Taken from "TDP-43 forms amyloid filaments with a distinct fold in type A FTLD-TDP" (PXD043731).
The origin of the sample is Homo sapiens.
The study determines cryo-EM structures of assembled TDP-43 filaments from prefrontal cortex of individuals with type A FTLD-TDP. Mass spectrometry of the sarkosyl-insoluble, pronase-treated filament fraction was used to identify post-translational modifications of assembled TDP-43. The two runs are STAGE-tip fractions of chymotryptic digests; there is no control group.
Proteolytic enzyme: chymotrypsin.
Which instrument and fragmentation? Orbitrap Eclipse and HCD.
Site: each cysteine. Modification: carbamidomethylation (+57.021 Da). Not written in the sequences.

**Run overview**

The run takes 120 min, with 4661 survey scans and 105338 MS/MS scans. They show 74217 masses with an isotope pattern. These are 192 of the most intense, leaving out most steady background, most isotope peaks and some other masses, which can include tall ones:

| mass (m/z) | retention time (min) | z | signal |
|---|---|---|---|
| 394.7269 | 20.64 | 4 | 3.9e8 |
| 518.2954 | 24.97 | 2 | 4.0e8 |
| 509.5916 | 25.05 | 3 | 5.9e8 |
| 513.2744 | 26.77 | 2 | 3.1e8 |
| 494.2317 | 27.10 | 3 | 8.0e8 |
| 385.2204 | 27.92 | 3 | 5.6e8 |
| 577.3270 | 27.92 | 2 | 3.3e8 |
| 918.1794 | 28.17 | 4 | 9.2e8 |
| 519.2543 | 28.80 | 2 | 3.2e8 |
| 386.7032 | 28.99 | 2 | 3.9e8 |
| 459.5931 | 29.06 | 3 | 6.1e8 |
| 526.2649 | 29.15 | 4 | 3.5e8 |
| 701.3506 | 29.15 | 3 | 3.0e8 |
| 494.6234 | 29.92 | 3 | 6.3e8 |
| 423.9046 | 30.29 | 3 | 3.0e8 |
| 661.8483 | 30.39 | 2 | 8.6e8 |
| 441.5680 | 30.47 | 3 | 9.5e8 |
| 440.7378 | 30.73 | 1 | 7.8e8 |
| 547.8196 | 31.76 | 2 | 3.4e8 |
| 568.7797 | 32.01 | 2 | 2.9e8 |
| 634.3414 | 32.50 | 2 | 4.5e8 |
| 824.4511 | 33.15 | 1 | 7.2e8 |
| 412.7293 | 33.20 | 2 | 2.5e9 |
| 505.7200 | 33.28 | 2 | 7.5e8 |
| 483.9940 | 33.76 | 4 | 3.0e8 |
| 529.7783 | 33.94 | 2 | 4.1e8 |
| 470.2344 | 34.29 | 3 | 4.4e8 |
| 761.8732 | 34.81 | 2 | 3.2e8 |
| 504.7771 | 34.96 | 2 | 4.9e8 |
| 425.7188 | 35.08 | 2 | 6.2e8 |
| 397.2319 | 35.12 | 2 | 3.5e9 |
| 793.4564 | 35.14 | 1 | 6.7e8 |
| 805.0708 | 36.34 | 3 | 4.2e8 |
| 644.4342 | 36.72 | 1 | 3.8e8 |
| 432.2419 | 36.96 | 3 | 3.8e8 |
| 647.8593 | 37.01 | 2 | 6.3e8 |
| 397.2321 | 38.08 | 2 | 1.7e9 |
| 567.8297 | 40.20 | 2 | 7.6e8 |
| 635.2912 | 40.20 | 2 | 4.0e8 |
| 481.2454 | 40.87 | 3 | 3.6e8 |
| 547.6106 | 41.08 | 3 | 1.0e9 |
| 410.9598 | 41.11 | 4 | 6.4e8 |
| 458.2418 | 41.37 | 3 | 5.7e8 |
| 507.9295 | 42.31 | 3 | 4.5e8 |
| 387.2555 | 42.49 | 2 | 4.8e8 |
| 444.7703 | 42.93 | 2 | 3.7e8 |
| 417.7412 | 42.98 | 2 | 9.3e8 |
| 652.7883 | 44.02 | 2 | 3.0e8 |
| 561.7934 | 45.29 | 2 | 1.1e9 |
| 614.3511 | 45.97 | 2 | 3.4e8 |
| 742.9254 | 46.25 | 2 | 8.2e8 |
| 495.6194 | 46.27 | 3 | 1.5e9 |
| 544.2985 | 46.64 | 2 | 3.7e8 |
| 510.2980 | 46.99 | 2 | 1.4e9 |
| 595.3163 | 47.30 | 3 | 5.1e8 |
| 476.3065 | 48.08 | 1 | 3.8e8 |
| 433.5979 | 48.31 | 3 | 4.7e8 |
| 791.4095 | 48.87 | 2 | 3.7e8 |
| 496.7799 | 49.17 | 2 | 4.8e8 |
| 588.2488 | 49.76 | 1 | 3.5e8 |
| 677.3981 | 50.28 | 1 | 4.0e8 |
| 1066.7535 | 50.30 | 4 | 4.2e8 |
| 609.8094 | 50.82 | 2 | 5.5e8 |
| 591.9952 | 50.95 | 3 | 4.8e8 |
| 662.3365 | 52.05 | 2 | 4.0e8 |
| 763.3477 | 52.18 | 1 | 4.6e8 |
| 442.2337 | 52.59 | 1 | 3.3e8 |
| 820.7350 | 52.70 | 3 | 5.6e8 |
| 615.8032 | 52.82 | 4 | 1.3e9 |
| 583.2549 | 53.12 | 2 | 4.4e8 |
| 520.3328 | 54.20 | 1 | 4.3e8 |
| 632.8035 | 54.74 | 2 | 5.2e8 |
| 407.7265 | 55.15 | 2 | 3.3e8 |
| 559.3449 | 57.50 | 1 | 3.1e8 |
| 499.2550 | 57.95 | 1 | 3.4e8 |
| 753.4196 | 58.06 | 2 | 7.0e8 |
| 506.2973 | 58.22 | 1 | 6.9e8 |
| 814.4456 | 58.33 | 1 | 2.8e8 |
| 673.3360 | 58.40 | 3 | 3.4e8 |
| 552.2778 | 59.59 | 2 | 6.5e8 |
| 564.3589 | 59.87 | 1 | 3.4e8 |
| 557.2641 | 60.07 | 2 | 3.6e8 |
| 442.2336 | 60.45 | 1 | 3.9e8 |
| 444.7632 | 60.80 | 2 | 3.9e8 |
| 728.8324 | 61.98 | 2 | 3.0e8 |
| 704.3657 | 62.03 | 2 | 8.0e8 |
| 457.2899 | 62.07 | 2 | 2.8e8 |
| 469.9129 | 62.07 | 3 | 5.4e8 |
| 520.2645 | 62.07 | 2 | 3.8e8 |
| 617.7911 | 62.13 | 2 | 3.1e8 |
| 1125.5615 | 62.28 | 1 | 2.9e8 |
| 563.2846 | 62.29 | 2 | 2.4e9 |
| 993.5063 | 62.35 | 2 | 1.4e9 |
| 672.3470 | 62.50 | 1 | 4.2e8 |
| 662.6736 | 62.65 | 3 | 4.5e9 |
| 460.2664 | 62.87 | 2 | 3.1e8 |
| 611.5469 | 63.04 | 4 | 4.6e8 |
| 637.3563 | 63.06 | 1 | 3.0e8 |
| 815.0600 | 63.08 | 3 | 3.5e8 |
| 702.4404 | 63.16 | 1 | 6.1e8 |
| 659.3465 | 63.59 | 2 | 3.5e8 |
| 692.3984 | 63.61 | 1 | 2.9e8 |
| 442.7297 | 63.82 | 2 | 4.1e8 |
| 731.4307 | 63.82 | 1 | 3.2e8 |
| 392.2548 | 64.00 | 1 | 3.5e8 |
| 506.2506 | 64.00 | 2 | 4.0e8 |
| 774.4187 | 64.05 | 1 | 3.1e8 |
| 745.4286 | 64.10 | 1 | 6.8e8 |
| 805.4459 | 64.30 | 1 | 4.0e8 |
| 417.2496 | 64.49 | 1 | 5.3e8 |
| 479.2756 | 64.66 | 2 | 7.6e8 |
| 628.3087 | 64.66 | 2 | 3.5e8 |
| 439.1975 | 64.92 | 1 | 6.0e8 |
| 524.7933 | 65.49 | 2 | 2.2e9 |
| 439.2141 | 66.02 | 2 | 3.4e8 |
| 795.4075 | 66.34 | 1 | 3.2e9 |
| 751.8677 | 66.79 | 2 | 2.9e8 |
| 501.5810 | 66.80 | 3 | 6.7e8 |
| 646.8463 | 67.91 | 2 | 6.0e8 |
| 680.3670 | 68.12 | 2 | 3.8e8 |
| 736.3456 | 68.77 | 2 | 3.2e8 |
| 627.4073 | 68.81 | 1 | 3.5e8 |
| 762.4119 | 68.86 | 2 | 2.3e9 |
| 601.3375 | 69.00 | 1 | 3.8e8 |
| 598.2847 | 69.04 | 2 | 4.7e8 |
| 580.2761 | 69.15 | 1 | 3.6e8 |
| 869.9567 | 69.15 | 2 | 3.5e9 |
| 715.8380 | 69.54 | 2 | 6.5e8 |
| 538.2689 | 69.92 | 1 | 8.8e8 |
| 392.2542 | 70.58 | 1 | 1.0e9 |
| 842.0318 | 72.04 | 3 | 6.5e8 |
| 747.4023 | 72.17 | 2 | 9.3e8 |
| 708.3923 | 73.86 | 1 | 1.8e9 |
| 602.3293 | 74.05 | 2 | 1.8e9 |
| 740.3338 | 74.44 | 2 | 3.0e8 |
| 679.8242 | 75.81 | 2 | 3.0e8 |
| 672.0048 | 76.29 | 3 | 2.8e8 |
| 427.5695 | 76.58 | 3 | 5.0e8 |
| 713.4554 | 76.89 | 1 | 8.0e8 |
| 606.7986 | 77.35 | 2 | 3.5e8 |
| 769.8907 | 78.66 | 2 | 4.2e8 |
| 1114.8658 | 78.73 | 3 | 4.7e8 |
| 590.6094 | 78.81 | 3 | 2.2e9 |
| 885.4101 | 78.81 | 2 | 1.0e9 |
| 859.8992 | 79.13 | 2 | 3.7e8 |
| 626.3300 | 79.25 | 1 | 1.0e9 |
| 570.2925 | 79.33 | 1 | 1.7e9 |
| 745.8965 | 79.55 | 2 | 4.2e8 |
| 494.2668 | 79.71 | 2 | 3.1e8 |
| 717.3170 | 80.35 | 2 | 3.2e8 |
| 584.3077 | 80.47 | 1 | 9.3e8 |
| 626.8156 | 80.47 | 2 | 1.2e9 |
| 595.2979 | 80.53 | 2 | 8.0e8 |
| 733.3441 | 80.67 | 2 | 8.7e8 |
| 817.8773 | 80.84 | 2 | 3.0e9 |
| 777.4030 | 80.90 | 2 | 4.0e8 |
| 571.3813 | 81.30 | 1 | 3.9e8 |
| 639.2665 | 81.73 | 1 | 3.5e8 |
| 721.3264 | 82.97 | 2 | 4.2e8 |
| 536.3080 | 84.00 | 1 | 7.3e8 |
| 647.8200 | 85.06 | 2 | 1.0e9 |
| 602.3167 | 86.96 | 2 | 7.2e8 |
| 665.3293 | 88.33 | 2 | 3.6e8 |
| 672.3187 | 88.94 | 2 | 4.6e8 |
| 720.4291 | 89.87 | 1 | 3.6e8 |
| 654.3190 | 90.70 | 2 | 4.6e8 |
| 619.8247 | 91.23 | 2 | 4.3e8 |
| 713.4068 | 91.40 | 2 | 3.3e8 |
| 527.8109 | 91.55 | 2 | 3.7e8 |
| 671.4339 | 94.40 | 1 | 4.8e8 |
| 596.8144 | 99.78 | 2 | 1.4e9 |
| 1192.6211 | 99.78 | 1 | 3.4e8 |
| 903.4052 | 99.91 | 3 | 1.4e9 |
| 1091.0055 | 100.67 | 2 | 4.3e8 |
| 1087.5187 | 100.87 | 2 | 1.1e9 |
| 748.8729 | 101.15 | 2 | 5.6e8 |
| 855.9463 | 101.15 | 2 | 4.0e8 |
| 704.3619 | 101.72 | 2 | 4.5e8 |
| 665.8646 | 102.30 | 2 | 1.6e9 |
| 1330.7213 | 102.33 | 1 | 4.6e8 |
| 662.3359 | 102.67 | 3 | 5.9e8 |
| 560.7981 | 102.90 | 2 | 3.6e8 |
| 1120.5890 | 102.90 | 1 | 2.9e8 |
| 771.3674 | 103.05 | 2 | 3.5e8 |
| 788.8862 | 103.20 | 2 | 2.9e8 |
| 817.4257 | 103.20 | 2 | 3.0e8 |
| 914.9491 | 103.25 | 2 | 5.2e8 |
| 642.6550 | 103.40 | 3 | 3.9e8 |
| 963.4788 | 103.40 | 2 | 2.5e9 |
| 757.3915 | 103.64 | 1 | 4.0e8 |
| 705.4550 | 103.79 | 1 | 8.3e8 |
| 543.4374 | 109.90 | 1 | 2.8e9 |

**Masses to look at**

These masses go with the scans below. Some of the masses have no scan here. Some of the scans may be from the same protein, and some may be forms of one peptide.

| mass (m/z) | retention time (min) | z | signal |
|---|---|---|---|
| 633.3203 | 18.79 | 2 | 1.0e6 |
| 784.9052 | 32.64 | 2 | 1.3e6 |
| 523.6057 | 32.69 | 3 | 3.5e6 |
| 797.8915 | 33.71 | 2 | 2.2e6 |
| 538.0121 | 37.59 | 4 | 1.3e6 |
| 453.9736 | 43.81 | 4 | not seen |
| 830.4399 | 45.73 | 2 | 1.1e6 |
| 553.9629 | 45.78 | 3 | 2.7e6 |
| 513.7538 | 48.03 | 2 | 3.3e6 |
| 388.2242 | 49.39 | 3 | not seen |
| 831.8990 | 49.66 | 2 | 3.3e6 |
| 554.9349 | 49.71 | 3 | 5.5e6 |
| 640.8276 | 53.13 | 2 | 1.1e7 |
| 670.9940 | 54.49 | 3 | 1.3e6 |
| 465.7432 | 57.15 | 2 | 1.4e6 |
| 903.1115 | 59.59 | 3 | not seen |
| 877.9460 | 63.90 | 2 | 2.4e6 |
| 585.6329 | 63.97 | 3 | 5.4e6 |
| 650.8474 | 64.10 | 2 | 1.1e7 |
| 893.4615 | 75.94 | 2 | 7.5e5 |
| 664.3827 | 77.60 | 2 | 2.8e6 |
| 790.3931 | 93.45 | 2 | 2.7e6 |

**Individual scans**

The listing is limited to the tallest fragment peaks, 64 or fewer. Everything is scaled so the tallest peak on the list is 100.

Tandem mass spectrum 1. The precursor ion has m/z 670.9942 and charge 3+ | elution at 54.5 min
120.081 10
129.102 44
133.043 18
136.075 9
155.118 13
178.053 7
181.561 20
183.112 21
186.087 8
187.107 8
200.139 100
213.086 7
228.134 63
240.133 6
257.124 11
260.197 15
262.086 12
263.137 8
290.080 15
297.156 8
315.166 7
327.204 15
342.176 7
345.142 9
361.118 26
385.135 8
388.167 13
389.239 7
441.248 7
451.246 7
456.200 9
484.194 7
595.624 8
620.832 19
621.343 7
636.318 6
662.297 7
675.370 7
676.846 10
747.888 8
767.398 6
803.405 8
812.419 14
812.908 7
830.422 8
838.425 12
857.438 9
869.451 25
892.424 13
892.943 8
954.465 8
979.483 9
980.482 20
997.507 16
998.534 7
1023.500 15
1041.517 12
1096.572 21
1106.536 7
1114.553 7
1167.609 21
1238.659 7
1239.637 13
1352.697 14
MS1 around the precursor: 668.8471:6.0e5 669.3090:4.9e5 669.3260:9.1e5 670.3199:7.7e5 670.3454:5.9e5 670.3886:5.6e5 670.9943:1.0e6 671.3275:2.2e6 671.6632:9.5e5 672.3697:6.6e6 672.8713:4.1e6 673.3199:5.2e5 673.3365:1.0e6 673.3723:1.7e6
Peak annotations: 200.139 is a2+, 228.134 is b2+, 361.118 is internal-CEA, 869.451 is y8+, 1167.609 is y11+, 1096.572 is y10+, 980.482 is y9-NH3+, 133.043 is C(cam) immonium, 997.507 is y9+, 290.080 is internal-CE, 260.197 is y2+, 812.419 is y7+, 1352.697 is y13+, 388.167 is b3+, 892.424 is y17++, 262.086 is internal-CE-CO, 257.124 is internal-AAN, 676.846 is y13++, 345.142 is internal-SQE, 979.483 is y9-H2O+, 803.405 is y16-H2O++, 747.888 is y15++, 186.087 is internal-AN, 675.370 is y6+, 389.239 is y3+, 1238.659 is y12+
Sequence: NLCEAANAAVQGHASQEKL, 99%

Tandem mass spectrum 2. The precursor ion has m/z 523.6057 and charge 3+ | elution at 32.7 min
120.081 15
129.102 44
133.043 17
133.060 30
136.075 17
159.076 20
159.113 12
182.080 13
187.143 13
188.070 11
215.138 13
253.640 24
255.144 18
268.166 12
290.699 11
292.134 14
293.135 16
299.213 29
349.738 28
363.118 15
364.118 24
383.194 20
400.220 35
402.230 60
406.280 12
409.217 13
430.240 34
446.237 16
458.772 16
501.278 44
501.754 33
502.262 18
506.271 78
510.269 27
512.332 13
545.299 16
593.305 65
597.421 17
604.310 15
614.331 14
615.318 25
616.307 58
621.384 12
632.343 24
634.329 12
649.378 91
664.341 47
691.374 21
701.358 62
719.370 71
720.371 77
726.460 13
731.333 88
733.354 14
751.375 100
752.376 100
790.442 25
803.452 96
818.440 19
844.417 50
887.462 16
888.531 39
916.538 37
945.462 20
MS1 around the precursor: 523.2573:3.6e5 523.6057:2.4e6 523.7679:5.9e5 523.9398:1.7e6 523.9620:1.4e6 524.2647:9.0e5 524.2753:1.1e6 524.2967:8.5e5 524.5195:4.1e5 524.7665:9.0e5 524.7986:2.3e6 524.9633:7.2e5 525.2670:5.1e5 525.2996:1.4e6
Peak annotations: 751.375 is y7+, 506.271 is y4+, 719.370 is b7+, 593.305 is y5+, 701.358 is b7-H2O+, 664.341 is y6+, 615.318 is b6-NH3+, 790.442 is a8+, 253.640 is y4++, 632.343 is b6+, 691.374 is a7+, 818.440 is b8+, 545.299 is b5+, 887.462 is b9-H2O+, 446.237 is b4+, 120.081 is F immonium, 614.331 is b6-H2O+, 409.217 is y3+
Sequence: TRTSVSSVSASPSRF, 99%

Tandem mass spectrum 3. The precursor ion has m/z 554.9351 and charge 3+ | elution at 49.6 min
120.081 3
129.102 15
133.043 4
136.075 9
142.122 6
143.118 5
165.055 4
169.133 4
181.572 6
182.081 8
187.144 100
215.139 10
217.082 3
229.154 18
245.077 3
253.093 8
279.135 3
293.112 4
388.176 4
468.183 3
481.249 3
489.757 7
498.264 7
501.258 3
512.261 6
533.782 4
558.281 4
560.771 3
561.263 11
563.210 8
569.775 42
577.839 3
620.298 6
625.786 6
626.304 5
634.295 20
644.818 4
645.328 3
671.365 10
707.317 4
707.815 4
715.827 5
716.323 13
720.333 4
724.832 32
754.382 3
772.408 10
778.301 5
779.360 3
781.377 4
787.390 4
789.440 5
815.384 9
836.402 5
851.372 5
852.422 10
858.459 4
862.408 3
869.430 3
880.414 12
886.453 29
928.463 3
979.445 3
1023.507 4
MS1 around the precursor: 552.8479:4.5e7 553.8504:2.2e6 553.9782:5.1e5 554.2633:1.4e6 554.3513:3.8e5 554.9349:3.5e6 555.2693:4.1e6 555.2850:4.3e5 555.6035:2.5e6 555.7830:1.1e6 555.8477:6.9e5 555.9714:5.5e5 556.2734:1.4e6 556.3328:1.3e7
Peak annotations: 187.144 is a2+, 724.832 is y12++, 716.323 is y12-NH3++, 215.139 is b2+, 772.408 is b7+, 136.075 is Y immonium, 182.081 is y1+, 563.210 is y4+, 715.827 is y12-H2O++, 778.301 is y6+, 781.377 is y13++, 388.176 is internal-CAR, 293.112 is y2-H2O+, 133.043 is C(cam) immonium, 644.818 is y11++, 468.183 is internal-TNHD, 501.258 is internal-ICAR
Sequence: TICARIGITNHDEY, 99%

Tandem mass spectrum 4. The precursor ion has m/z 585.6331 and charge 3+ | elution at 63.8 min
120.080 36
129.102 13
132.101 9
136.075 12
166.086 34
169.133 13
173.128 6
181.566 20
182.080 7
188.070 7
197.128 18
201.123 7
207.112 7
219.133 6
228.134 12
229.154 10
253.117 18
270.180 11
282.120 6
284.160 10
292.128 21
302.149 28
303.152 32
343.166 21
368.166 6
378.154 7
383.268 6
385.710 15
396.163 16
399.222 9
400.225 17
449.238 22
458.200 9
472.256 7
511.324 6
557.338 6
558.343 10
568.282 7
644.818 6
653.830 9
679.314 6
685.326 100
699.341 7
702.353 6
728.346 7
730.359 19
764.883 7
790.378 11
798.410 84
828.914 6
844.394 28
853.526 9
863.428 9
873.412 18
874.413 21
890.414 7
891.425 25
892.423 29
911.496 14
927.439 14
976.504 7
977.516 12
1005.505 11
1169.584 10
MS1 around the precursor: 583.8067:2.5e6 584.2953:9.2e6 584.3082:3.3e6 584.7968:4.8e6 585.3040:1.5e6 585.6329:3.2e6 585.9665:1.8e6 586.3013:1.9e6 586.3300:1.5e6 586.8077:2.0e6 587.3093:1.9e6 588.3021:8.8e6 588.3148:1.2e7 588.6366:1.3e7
Peak annotations: 685.326 is b6+, 798.410 is b7+, 120.080 is F immonium, 166.086 is y1+, 844.394 is y8+, 449.238 is y4+, 343.166 is b6++, 253.117 is y2+, 197.128 is internal-PV, 396.163 is internal-NGSH, 911.496 is b8+, 169.133 is internal-PV-CO, 228.134 is b2+, 1169.584 is b11+, 284.160 is internal-PVS, 458.200 is internal-ARDD, 653.830 is b12++, 568.282 is y5-H2O+, 219.133 is b4-H2O++, 702.353 is b13++, 282.120 is internal-GSH, 644.818 is b12-H2O++
Sequence: VQARDDILNGSHPVSF, 99%

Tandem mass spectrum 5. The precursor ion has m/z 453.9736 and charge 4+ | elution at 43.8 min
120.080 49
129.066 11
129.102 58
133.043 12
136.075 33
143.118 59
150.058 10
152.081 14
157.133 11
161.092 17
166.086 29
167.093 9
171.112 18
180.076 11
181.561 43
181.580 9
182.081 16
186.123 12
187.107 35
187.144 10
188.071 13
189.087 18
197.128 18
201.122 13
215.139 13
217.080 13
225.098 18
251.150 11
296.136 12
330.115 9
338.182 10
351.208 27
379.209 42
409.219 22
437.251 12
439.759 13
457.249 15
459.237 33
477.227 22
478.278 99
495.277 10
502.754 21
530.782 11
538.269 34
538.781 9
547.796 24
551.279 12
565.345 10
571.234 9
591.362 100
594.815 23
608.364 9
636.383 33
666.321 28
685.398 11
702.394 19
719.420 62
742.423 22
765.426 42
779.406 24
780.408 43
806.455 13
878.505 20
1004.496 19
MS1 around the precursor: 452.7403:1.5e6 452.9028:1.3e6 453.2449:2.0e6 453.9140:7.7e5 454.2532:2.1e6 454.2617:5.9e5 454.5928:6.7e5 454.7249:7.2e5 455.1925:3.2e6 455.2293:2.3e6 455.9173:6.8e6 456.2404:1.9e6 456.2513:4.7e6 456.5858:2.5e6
Peak annotations: 765.426 is y6+, 136.075 is Y immonium, 636.383 is y5+, 547.796 is y9++, 878.505 is y7+, 182.081 is y1+, 439.759 is y7++, 133.043 is C(cam) immonium, 437.251 is y3+, 565.345 is y4+, 338.182 is y2+, 495.277 is y8-H2O++, 571.234 is b5-NH3+
Sequence: KNCGQMSEIEAKVRY, 99%

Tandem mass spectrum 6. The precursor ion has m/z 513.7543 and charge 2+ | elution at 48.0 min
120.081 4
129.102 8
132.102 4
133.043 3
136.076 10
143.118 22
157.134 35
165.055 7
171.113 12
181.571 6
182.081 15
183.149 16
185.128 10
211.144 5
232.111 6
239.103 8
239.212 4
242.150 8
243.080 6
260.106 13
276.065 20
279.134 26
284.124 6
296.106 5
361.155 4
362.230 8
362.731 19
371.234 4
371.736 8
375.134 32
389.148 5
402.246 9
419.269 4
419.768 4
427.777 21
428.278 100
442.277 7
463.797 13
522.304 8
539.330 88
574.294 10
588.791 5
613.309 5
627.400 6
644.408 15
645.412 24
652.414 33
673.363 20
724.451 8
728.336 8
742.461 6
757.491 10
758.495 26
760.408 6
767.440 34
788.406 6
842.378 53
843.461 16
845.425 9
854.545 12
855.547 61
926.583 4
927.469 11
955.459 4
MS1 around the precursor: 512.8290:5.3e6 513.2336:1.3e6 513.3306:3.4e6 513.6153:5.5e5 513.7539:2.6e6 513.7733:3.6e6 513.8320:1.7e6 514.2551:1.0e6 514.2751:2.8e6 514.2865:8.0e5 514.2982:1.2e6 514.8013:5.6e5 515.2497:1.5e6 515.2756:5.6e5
Peak annotations: 842.378 is y7+, 157.134 is a2+, 182.081 is y1+, 185.128 is b2+, 136.076 is Y immonium, 845.425 is b8+, 239.103 is y2+, 728.336 is y6+, 760.408 is a7+, 788.406 is b7+, 613.309 is y5+, 120.081 is F immonium, 955.459 is y8+
Sequence: ALNDRFAGY, 99%

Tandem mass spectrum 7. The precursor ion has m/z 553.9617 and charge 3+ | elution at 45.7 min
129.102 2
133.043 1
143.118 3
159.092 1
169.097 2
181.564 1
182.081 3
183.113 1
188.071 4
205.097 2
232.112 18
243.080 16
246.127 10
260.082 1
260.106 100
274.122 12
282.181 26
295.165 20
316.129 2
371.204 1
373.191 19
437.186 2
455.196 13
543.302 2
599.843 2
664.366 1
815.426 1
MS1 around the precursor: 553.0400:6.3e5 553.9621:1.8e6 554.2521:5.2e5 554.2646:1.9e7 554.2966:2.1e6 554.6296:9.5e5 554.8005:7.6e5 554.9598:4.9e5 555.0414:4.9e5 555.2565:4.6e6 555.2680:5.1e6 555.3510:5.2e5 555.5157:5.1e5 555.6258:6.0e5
Peak annotations: 205.097 is y1+, 543.302 is b9++, 316.129 is y2-H2O+, 599.843 is b10++, 159.092 is W immonium, 371.204 is b3+
Sequence: RVDEKTKEVIQEW, 90%

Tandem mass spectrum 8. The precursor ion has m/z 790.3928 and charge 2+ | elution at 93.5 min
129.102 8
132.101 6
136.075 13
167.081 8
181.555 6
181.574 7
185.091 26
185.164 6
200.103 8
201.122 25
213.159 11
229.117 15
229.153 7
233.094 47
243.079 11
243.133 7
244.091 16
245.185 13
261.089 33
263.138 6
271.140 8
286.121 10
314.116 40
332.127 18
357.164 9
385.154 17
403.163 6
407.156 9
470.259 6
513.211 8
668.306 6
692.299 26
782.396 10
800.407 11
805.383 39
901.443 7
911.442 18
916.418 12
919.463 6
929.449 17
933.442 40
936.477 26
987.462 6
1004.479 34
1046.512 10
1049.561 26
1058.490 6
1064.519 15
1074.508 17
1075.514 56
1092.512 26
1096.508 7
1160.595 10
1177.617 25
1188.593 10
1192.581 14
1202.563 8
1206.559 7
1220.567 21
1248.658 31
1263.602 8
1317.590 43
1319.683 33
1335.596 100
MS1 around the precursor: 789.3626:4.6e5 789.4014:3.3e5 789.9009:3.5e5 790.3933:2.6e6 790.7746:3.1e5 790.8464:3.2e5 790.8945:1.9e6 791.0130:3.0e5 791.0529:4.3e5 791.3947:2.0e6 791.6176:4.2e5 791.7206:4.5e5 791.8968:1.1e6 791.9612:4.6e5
Peak annotations: 1335.596 is b11+, 233.094 is a2+, 1317.590 is b11-H2O+, 314.116 is b3-H2O+, 261.089 is b2+, 1319.683 is y11+, 1248.658 is y10+, 936.477 is y7+, 1049.561 is y8+, 1092.512 is b9+, 1177.617 is y9+, 201.122 is internal-DL-CO, 1220.567 is b10+, 911.442 is b8-H2O+, 332.127 is b3+, 1074.508 is b9-H2O+, 385.154 is b4-H2O+, 929.449 is b8+, 244.091 is internal-QD, 229.117 is internal-DL, 1064.519 is a9+, 1192.581 is a10+, 136.075 is Y immonium, 245.185 is y2+, 243.079 is b2-H2O+, 800.407 is b7+, 782.396 is b7-H2O+, 1160.595 is y9-NH3+, 407.156 is internal-YQD, 1202.563 is b10-H2O+, 271.140 is internal-AAQ, 513.211 is b5-H2O+, 200.103 is internal-AQ, 668.306 is b11++, 470.259 is y4-H2O+, 403.163 is b4+, 132.101 is y1+
Sequence: EMAAQLREYQDLL, 99%

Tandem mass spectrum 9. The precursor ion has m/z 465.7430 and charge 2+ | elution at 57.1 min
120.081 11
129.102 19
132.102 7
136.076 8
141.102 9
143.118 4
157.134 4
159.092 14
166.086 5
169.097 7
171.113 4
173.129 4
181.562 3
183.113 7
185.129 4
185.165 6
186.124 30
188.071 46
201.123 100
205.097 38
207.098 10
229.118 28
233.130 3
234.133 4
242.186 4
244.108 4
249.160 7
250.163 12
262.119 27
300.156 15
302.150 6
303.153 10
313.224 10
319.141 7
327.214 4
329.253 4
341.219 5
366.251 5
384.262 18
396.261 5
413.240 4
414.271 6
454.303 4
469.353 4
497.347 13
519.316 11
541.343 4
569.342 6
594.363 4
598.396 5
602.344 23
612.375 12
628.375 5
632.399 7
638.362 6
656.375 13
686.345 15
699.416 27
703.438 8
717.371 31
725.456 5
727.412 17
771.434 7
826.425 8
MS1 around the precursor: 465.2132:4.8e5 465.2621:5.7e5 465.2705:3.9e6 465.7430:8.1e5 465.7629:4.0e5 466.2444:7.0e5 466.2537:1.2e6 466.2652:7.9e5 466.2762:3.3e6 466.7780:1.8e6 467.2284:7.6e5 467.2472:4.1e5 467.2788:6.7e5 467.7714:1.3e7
Peak annotations: 205.097 is y1+, 717.371 is y6+, 186.124 is a2+, 602.344 is y5+, 159.092 is W immonium
Sequence: NVDGLRAW, 65%

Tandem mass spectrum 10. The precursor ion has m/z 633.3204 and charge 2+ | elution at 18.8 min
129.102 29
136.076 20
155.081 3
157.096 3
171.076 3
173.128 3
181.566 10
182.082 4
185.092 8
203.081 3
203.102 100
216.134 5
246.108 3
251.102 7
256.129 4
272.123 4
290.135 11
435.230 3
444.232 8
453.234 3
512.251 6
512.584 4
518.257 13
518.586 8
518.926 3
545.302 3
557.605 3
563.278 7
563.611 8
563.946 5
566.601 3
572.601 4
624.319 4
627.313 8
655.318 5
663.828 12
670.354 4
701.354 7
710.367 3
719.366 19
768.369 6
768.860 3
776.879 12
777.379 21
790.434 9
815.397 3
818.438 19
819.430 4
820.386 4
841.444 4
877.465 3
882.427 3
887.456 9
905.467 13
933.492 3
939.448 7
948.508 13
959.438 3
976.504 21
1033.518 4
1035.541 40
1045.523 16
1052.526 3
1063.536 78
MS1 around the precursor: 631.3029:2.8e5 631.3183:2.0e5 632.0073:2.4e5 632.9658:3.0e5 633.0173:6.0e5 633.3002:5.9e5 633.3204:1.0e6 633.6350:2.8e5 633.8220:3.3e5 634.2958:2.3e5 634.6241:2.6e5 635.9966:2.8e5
Relative to scan 2, the neutral mass is about 303.17 Da lighter. The peaks in common include that scan's b5+, b7+ and b8+. Moved by the same mass: that scan's y4+ to 203.102 (y2+ here), y5+ to 290.135 (y3+ here).
Peak annotations: 203.102 is y2+, 1063.536 is b11+, 1035.541 is a11+, 976.504 is b10+, 818.438 is b8+, 719.366 is b7+, 1045.523 is b11-H2O+, 948.508 is a10+, 905.467 is b9+, 290.135 is y3+, 887.456 is b9-H2O+, 444.232 is b9-H2O++, 185.092 is y2-H2O+, 701.354 is b7-H2O+, 272.123 is y3-H2O+, 256.129 is internal-ASP, 624.319 is precursor-H2O++, 545.302 is b5+, 453.234 is b9++, 246.108 is internal-SAS
Sequence: TRTSVSSVSASPS, 99%

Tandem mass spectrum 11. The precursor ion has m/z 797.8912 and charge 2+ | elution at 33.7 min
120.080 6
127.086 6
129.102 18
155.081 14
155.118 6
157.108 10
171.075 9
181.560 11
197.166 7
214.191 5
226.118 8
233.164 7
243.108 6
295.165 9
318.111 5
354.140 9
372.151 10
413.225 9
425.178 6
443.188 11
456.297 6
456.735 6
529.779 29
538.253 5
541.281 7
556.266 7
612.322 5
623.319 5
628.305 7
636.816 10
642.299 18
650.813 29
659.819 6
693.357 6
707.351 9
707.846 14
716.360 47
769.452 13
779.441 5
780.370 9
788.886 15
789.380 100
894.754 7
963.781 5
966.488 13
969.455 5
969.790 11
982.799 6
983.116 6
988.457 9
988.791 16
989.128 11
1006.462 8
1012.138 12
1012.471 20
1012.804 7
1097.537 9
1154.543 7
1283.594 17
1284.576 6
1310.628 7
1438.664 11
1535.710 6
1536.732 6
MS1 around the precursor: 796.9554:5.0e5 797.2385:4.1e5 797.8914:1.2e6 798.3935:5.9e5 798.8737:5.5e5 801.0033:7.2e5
Peak annotations: 789.380 is precursor-NH3++, 650.813 is b12++, 642.299 is b12-NH3++, 1283.594 is b12-NH3+, 788.886 is precursor-H2O++, 707.846 is b13++ 13C, 966.488 is b9-NH3+, 1438.664 is y13+, 413.225 is b3+, 295.165 is y2+, 1097.537 is b10-NH3+, 707.351 is b13++, 1310.628 is y12+, 1154.543 is b11-NH3+, 541.281 is b4+, 456.735 is b8++, 318.111 is internal-MGE, 612.322 is b5+
Sequence: RQQQAGRSAMGELY, 99%

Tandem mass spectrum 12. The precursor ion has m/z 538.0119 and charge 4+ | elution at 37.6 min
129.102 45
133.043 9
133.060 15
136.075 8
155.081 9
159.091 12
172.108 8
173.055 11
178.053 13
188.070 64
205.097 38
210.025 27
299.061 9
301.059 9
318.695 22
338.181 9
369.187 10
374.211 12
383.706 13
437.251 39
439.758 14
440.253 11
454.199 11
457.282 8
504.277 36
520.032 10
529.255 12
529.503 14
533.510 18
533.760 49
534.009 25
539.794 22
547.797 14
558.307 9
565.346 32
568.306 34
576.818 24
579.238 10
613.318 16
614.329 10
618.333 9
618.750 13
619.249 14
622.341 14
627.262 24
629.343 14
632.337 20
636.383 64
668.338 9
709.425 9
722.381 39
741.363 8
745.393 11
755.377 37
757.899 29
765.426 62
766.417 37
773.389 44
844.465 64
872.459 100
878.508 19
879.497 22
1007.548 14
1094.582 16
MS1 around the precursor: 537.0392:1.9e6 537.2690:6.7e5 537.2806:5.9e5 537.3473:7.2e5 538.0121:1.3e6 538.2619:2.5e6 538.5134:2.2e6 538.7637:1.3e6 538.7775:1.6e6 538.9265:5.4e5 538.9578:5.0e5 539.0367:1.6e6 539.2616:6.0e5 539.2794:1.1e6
Compared with scan 5, the neutral mass is about 336.15 Da heavier. Recurring here: that scan's y2+, y3+, y4+, y5+, y6+, y7+, y7++ and y9++.
Peak annotations: 636.383 is y5+, 765.426 is y6+, 533.760 is precursor-NH3++++, 437.251 is y3+, 504.277 is y8++, 565.346 is y4+, 534.009 is precursor-NH3++++ 13C, 627.262 is b11-H2O++, 318.695 is y5++, 878.508 is y7+, 533.510 is precursor-H2O++++, 613.318 is y10++, 1094.582 is y9+, 547.797 is y9++, 1007.548 is y8+, 439.758 is y7++, 374.211 is y6-H2O++, 454.199 is b8-NH3++, 133.043 is C(cam) immonium, 338.181 is y2+, 668.338 is y11-H2O++, 136.075 is Y immonium, 172.108 is a2+
Sequence: QAHKNCGQMSEIEAKVRY, 99%

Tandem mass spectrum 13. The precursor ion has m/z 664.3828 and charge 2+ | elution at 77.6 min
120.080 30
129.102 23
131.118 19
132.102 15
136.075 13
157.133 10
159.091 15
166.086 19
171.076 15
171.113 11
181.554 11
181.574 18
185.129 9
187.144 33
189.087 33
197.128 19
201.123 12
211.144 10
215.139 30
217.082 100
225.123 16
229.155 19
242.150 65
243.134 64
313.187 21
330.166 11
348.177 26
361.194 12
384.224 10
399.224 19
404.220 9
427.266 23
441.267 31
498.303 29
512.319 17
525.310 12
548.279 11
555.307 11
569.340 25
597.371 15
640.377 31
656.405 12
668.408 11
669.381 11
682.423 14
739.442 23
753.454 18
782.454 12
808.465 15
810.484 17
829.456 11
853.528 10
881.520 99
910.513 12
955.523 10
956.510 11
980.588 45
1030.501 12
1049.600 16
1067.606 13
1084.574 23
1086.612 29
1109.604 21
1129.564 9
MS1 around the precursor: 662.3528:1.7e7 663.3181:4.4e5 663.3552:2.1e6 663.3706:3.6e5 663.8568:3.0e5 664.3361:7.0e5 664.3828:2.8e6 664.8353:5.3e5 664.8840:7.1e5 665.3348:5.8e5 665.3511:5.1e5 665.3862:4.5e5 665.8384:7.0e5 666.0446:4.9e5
Peak annotations: 217.082 is internal-SE, 881.520 is b10+, 242.150 is b2+, 243.134 is y2-H2O+, 980.588 is b11+, 189.087 is internal-SE-CO, 441.267 is b10++, 1086.612 is y12+, 348.177 is y3+, 569.340 is b6+, 313.187 is b3+, 753.454 is b8+, 810.484 is b9+, 512.319 is b5+, 225.123 is b2-NH3+, 1049.600 is b12-H2O+, 132.102 is y1+, 682.423 is b7+, 525.310 is b12-H2O++, 330.166 is y3-H2O+, 171.113 is internal-GL, 853.528 is a10+, 384.224 is b4+, 157.133 is internal-LA-CO, 185.129 is internal-LA
Sequence: LQAAKGLAGAVSEL, 99%

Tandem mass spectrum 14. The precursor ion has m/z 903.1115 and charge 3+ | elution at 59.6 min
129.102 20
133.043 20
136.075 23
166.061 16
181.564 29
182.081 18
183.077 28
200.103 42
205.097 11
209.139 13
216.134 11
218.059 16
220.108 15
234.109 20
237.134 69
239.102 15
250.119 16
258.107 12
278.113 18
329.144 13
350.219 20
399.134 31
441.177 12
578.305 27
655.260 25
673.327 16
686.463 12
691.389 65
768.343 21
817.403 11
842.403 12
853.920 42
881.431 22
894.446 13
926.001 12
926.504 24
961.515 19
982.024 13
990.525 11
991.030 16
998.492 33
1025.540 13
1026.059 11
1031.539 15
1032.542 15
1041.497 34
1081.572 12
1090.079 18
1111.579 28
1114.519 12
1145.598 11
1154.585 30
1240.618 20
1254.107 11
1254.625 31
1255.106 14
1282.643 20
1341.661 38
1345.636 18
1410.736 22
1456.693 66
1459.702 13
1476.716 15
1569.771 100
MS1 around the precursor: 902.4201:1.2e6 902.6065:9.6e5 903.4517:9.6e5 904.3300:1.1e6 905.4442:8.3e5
Peak annotations: 200.103 is b2+, 1041.497 is b10+, 399.134 is y3+, 1254.625 is b23-NH3++, 1154.585 is b11+, 183.077 is b2-NH3+, 136.075 is Y immonium, 1410.736 is b13+, 1282.643 is b12+, 133.043 is C(cam) immonium, 961.515 is b18++, 1090.079 is b20++, 182.081 is y1+, 239.102 is y2+, 329.144 is b3+, 1025.540 is b19++, 1081.572 is b20-NH3++, 1254.107 is y22++, 1145.598 is b21-H2O++
Sequence: AQEAEAARVDLQKKAQALQEECGY as its M+1 isotope, 99%

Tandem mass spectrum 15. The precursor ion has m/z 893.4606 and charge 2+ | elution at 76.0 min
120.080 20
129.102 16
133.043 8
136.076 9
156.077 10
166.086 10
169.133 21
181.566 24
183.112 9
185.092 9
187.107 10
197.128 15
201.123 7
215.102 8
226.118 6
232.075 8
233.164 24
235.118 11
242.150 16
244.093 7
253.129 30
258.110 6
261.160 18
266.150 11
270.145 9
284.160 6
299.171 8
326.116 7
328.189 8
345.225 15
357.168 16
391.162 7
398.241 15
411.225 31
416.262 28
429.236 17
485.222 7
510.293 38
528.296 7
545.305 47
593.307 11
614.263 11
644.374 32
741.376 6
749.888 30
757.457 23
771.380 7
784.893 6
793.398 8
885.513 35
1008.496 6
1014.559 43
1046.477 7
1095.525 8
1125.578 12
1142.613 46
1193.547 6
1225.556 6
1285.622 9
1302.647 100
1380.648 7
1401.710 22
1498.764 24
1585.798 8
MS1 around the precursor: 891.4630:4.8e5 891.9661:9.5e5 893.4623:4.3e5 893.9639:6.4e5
Peak annotations: 1302.647 is y11+, 545.305 is y5+, 1142.613 is y10+, 1014.559 is y9+, 885.513 is y8+, 644.374 is y6+, 749.888 is y13++, 416.262 is y4+, 1498.764 is y13+, 757.457 is y7+, 1401.710 is y12+, 169.133 is internal-PV-CO, 242.150 is internal-QL, 345.225 is y3+, 197.128 is internal-PV, 266.150 is internal-SPV-H2O, 614.263 is internal-PVCQE, 1285.622 is y11-NH3+, 270.145 is b3-H2O+, 183.112 is b2-H2O+, 185.092 is internal-SP, 133.043 is C(cam) immonium, 1585.798 is y14+, 793.398 is y14++, 201.123 is b2+, 284.160 is internal-SPV, 784.893 is y14-NH3++, 258.110 is internal-QE, 741.376 is y13-NH3++
Sequence: ISSPVCQEQLVEAGRL, 99%

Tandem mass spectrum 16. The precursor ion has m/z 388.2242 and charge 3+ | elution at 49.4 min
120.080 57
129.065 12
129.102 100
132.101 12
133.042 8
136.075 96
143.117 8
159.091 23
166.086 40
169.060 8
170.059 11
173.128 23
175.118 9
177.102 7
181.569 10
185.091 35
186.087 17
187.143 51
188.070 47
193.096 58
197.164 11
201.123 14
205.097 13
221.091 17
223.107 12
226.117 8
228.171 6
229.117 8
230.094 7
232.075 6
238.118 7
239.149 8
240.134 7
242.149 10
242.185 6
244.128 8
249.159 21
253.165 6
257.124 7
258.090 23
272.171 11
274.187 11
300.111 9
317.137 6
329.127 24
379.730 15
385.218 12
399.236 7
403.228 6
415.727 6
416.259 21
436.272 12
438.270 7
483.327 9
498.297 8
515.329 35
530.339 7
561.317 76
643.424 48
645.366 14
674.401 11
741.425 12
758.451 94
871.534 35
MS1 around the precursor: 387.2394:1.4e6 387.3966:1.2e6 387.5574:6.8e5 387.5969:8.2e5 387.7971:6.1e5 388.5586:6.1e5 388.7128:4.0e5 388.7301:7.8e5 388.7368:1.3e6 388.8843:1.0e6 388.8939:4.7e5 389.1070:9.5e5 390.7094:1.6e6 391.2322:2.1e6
Peak annotations: 136.075 is Y immonium, 758.451 is y6+, 643.424 is y5+, 871.534 is y7+, 515.329 is y4+, 416.259 is y3+, 379.730 is y6++, 436.272 is y7++, 132.101 is y1+, 741.425 is y6-NH3+, 129.065 is b2+, 242.149 is y2-H2O+, 498.297 is y4-NH3+, 399.236 is y3-NH3+
Sequence: AGYIDKVRQL, 99%

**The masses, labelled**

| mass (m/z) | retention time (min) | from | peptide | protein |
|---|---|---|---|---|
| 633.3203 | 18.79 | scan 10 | TRTSVSSVSASPS | NEFH |
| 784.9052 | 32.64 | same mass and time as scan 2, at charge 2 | TRTSVSSVSASPSRF | NEFH |
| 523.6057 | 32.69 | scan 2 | TRTSVSSVSASPSRF | NEFH |
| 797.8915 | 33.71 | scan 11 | RQQQAGRSAMGELY | NEFH |
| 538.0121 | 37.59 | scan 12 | QAHKNCGQMSEIEAKVRY | TLN1 |
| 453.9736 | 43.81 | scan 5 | KNCGQMSEIEAKVRY | TLN1 |
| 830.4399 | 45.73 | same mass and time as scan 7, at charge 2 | RVDEKTKEVIQEW | TLN1 (or a close relative) |
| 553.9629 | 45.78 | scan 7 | RVDEKTKEVIQEW | TLN1 (or a close relative) |
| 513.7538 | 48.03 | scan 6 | ALNDRFAGY | NEFH |
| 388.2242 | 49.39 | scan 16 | AGYIDKVRQL | NEFH |
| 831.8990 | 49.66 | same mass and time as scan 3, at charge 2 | TICARIGITNHDEY | TLN1 |
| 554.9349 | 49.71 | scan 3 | TICARIGITNHDEY | TLN1 |
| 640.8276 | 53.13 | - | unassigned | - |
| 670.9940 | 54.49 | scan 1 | NLCEAANAAVQGHASQEKL | TLN1 |
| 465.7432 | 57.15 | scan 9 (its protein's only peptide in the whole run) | NVDGLRAW (uncertain) | APEX1, if the peptide is right (rests on one peptide) |
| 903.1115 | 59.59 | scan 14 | AQEAEAARVDLQKKAQALQEECGY as its M+1 isotope | NEFH |
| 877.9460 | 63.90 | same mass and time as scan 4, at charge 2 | VQARDDILNGSHPVSF | TLN1 (or a close relative) |
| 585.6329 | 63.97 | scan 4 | VQARDDILNGSHPVSF | TLN1 (or a close relative) |
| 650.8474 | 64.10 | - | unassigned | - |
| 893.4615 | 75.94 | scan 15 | ISSPVCQEQLVEAGRL | TLN1 |
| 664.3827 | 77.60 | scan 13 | LQAAKGLAGAVSEL | TLN1 |
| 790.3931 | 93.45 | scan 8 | EMAAQLREYQDLL | NEFH |

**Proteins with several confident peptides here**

- Scans 1, 3, 4, 5, 7, 12, 13 and 15: 8 peptides of Talin-1 (TLN1, Q9Y490). These scans cover residues 114-127, 217-232, 281-298, 339-351, 609-622, 727-742 and 2406-2424 of its 2541 residues. 2 of the peptides could also come from a close relative.
- Scans 2, 6, 8, 10, 11, 14 and 16: 7 peptides of Neurofilament heavy polypeptide (NEFH, P12036). These scans cover residues 51-65, 103-118, 133-146, 206-229 and 377-389 of its 1020 residues.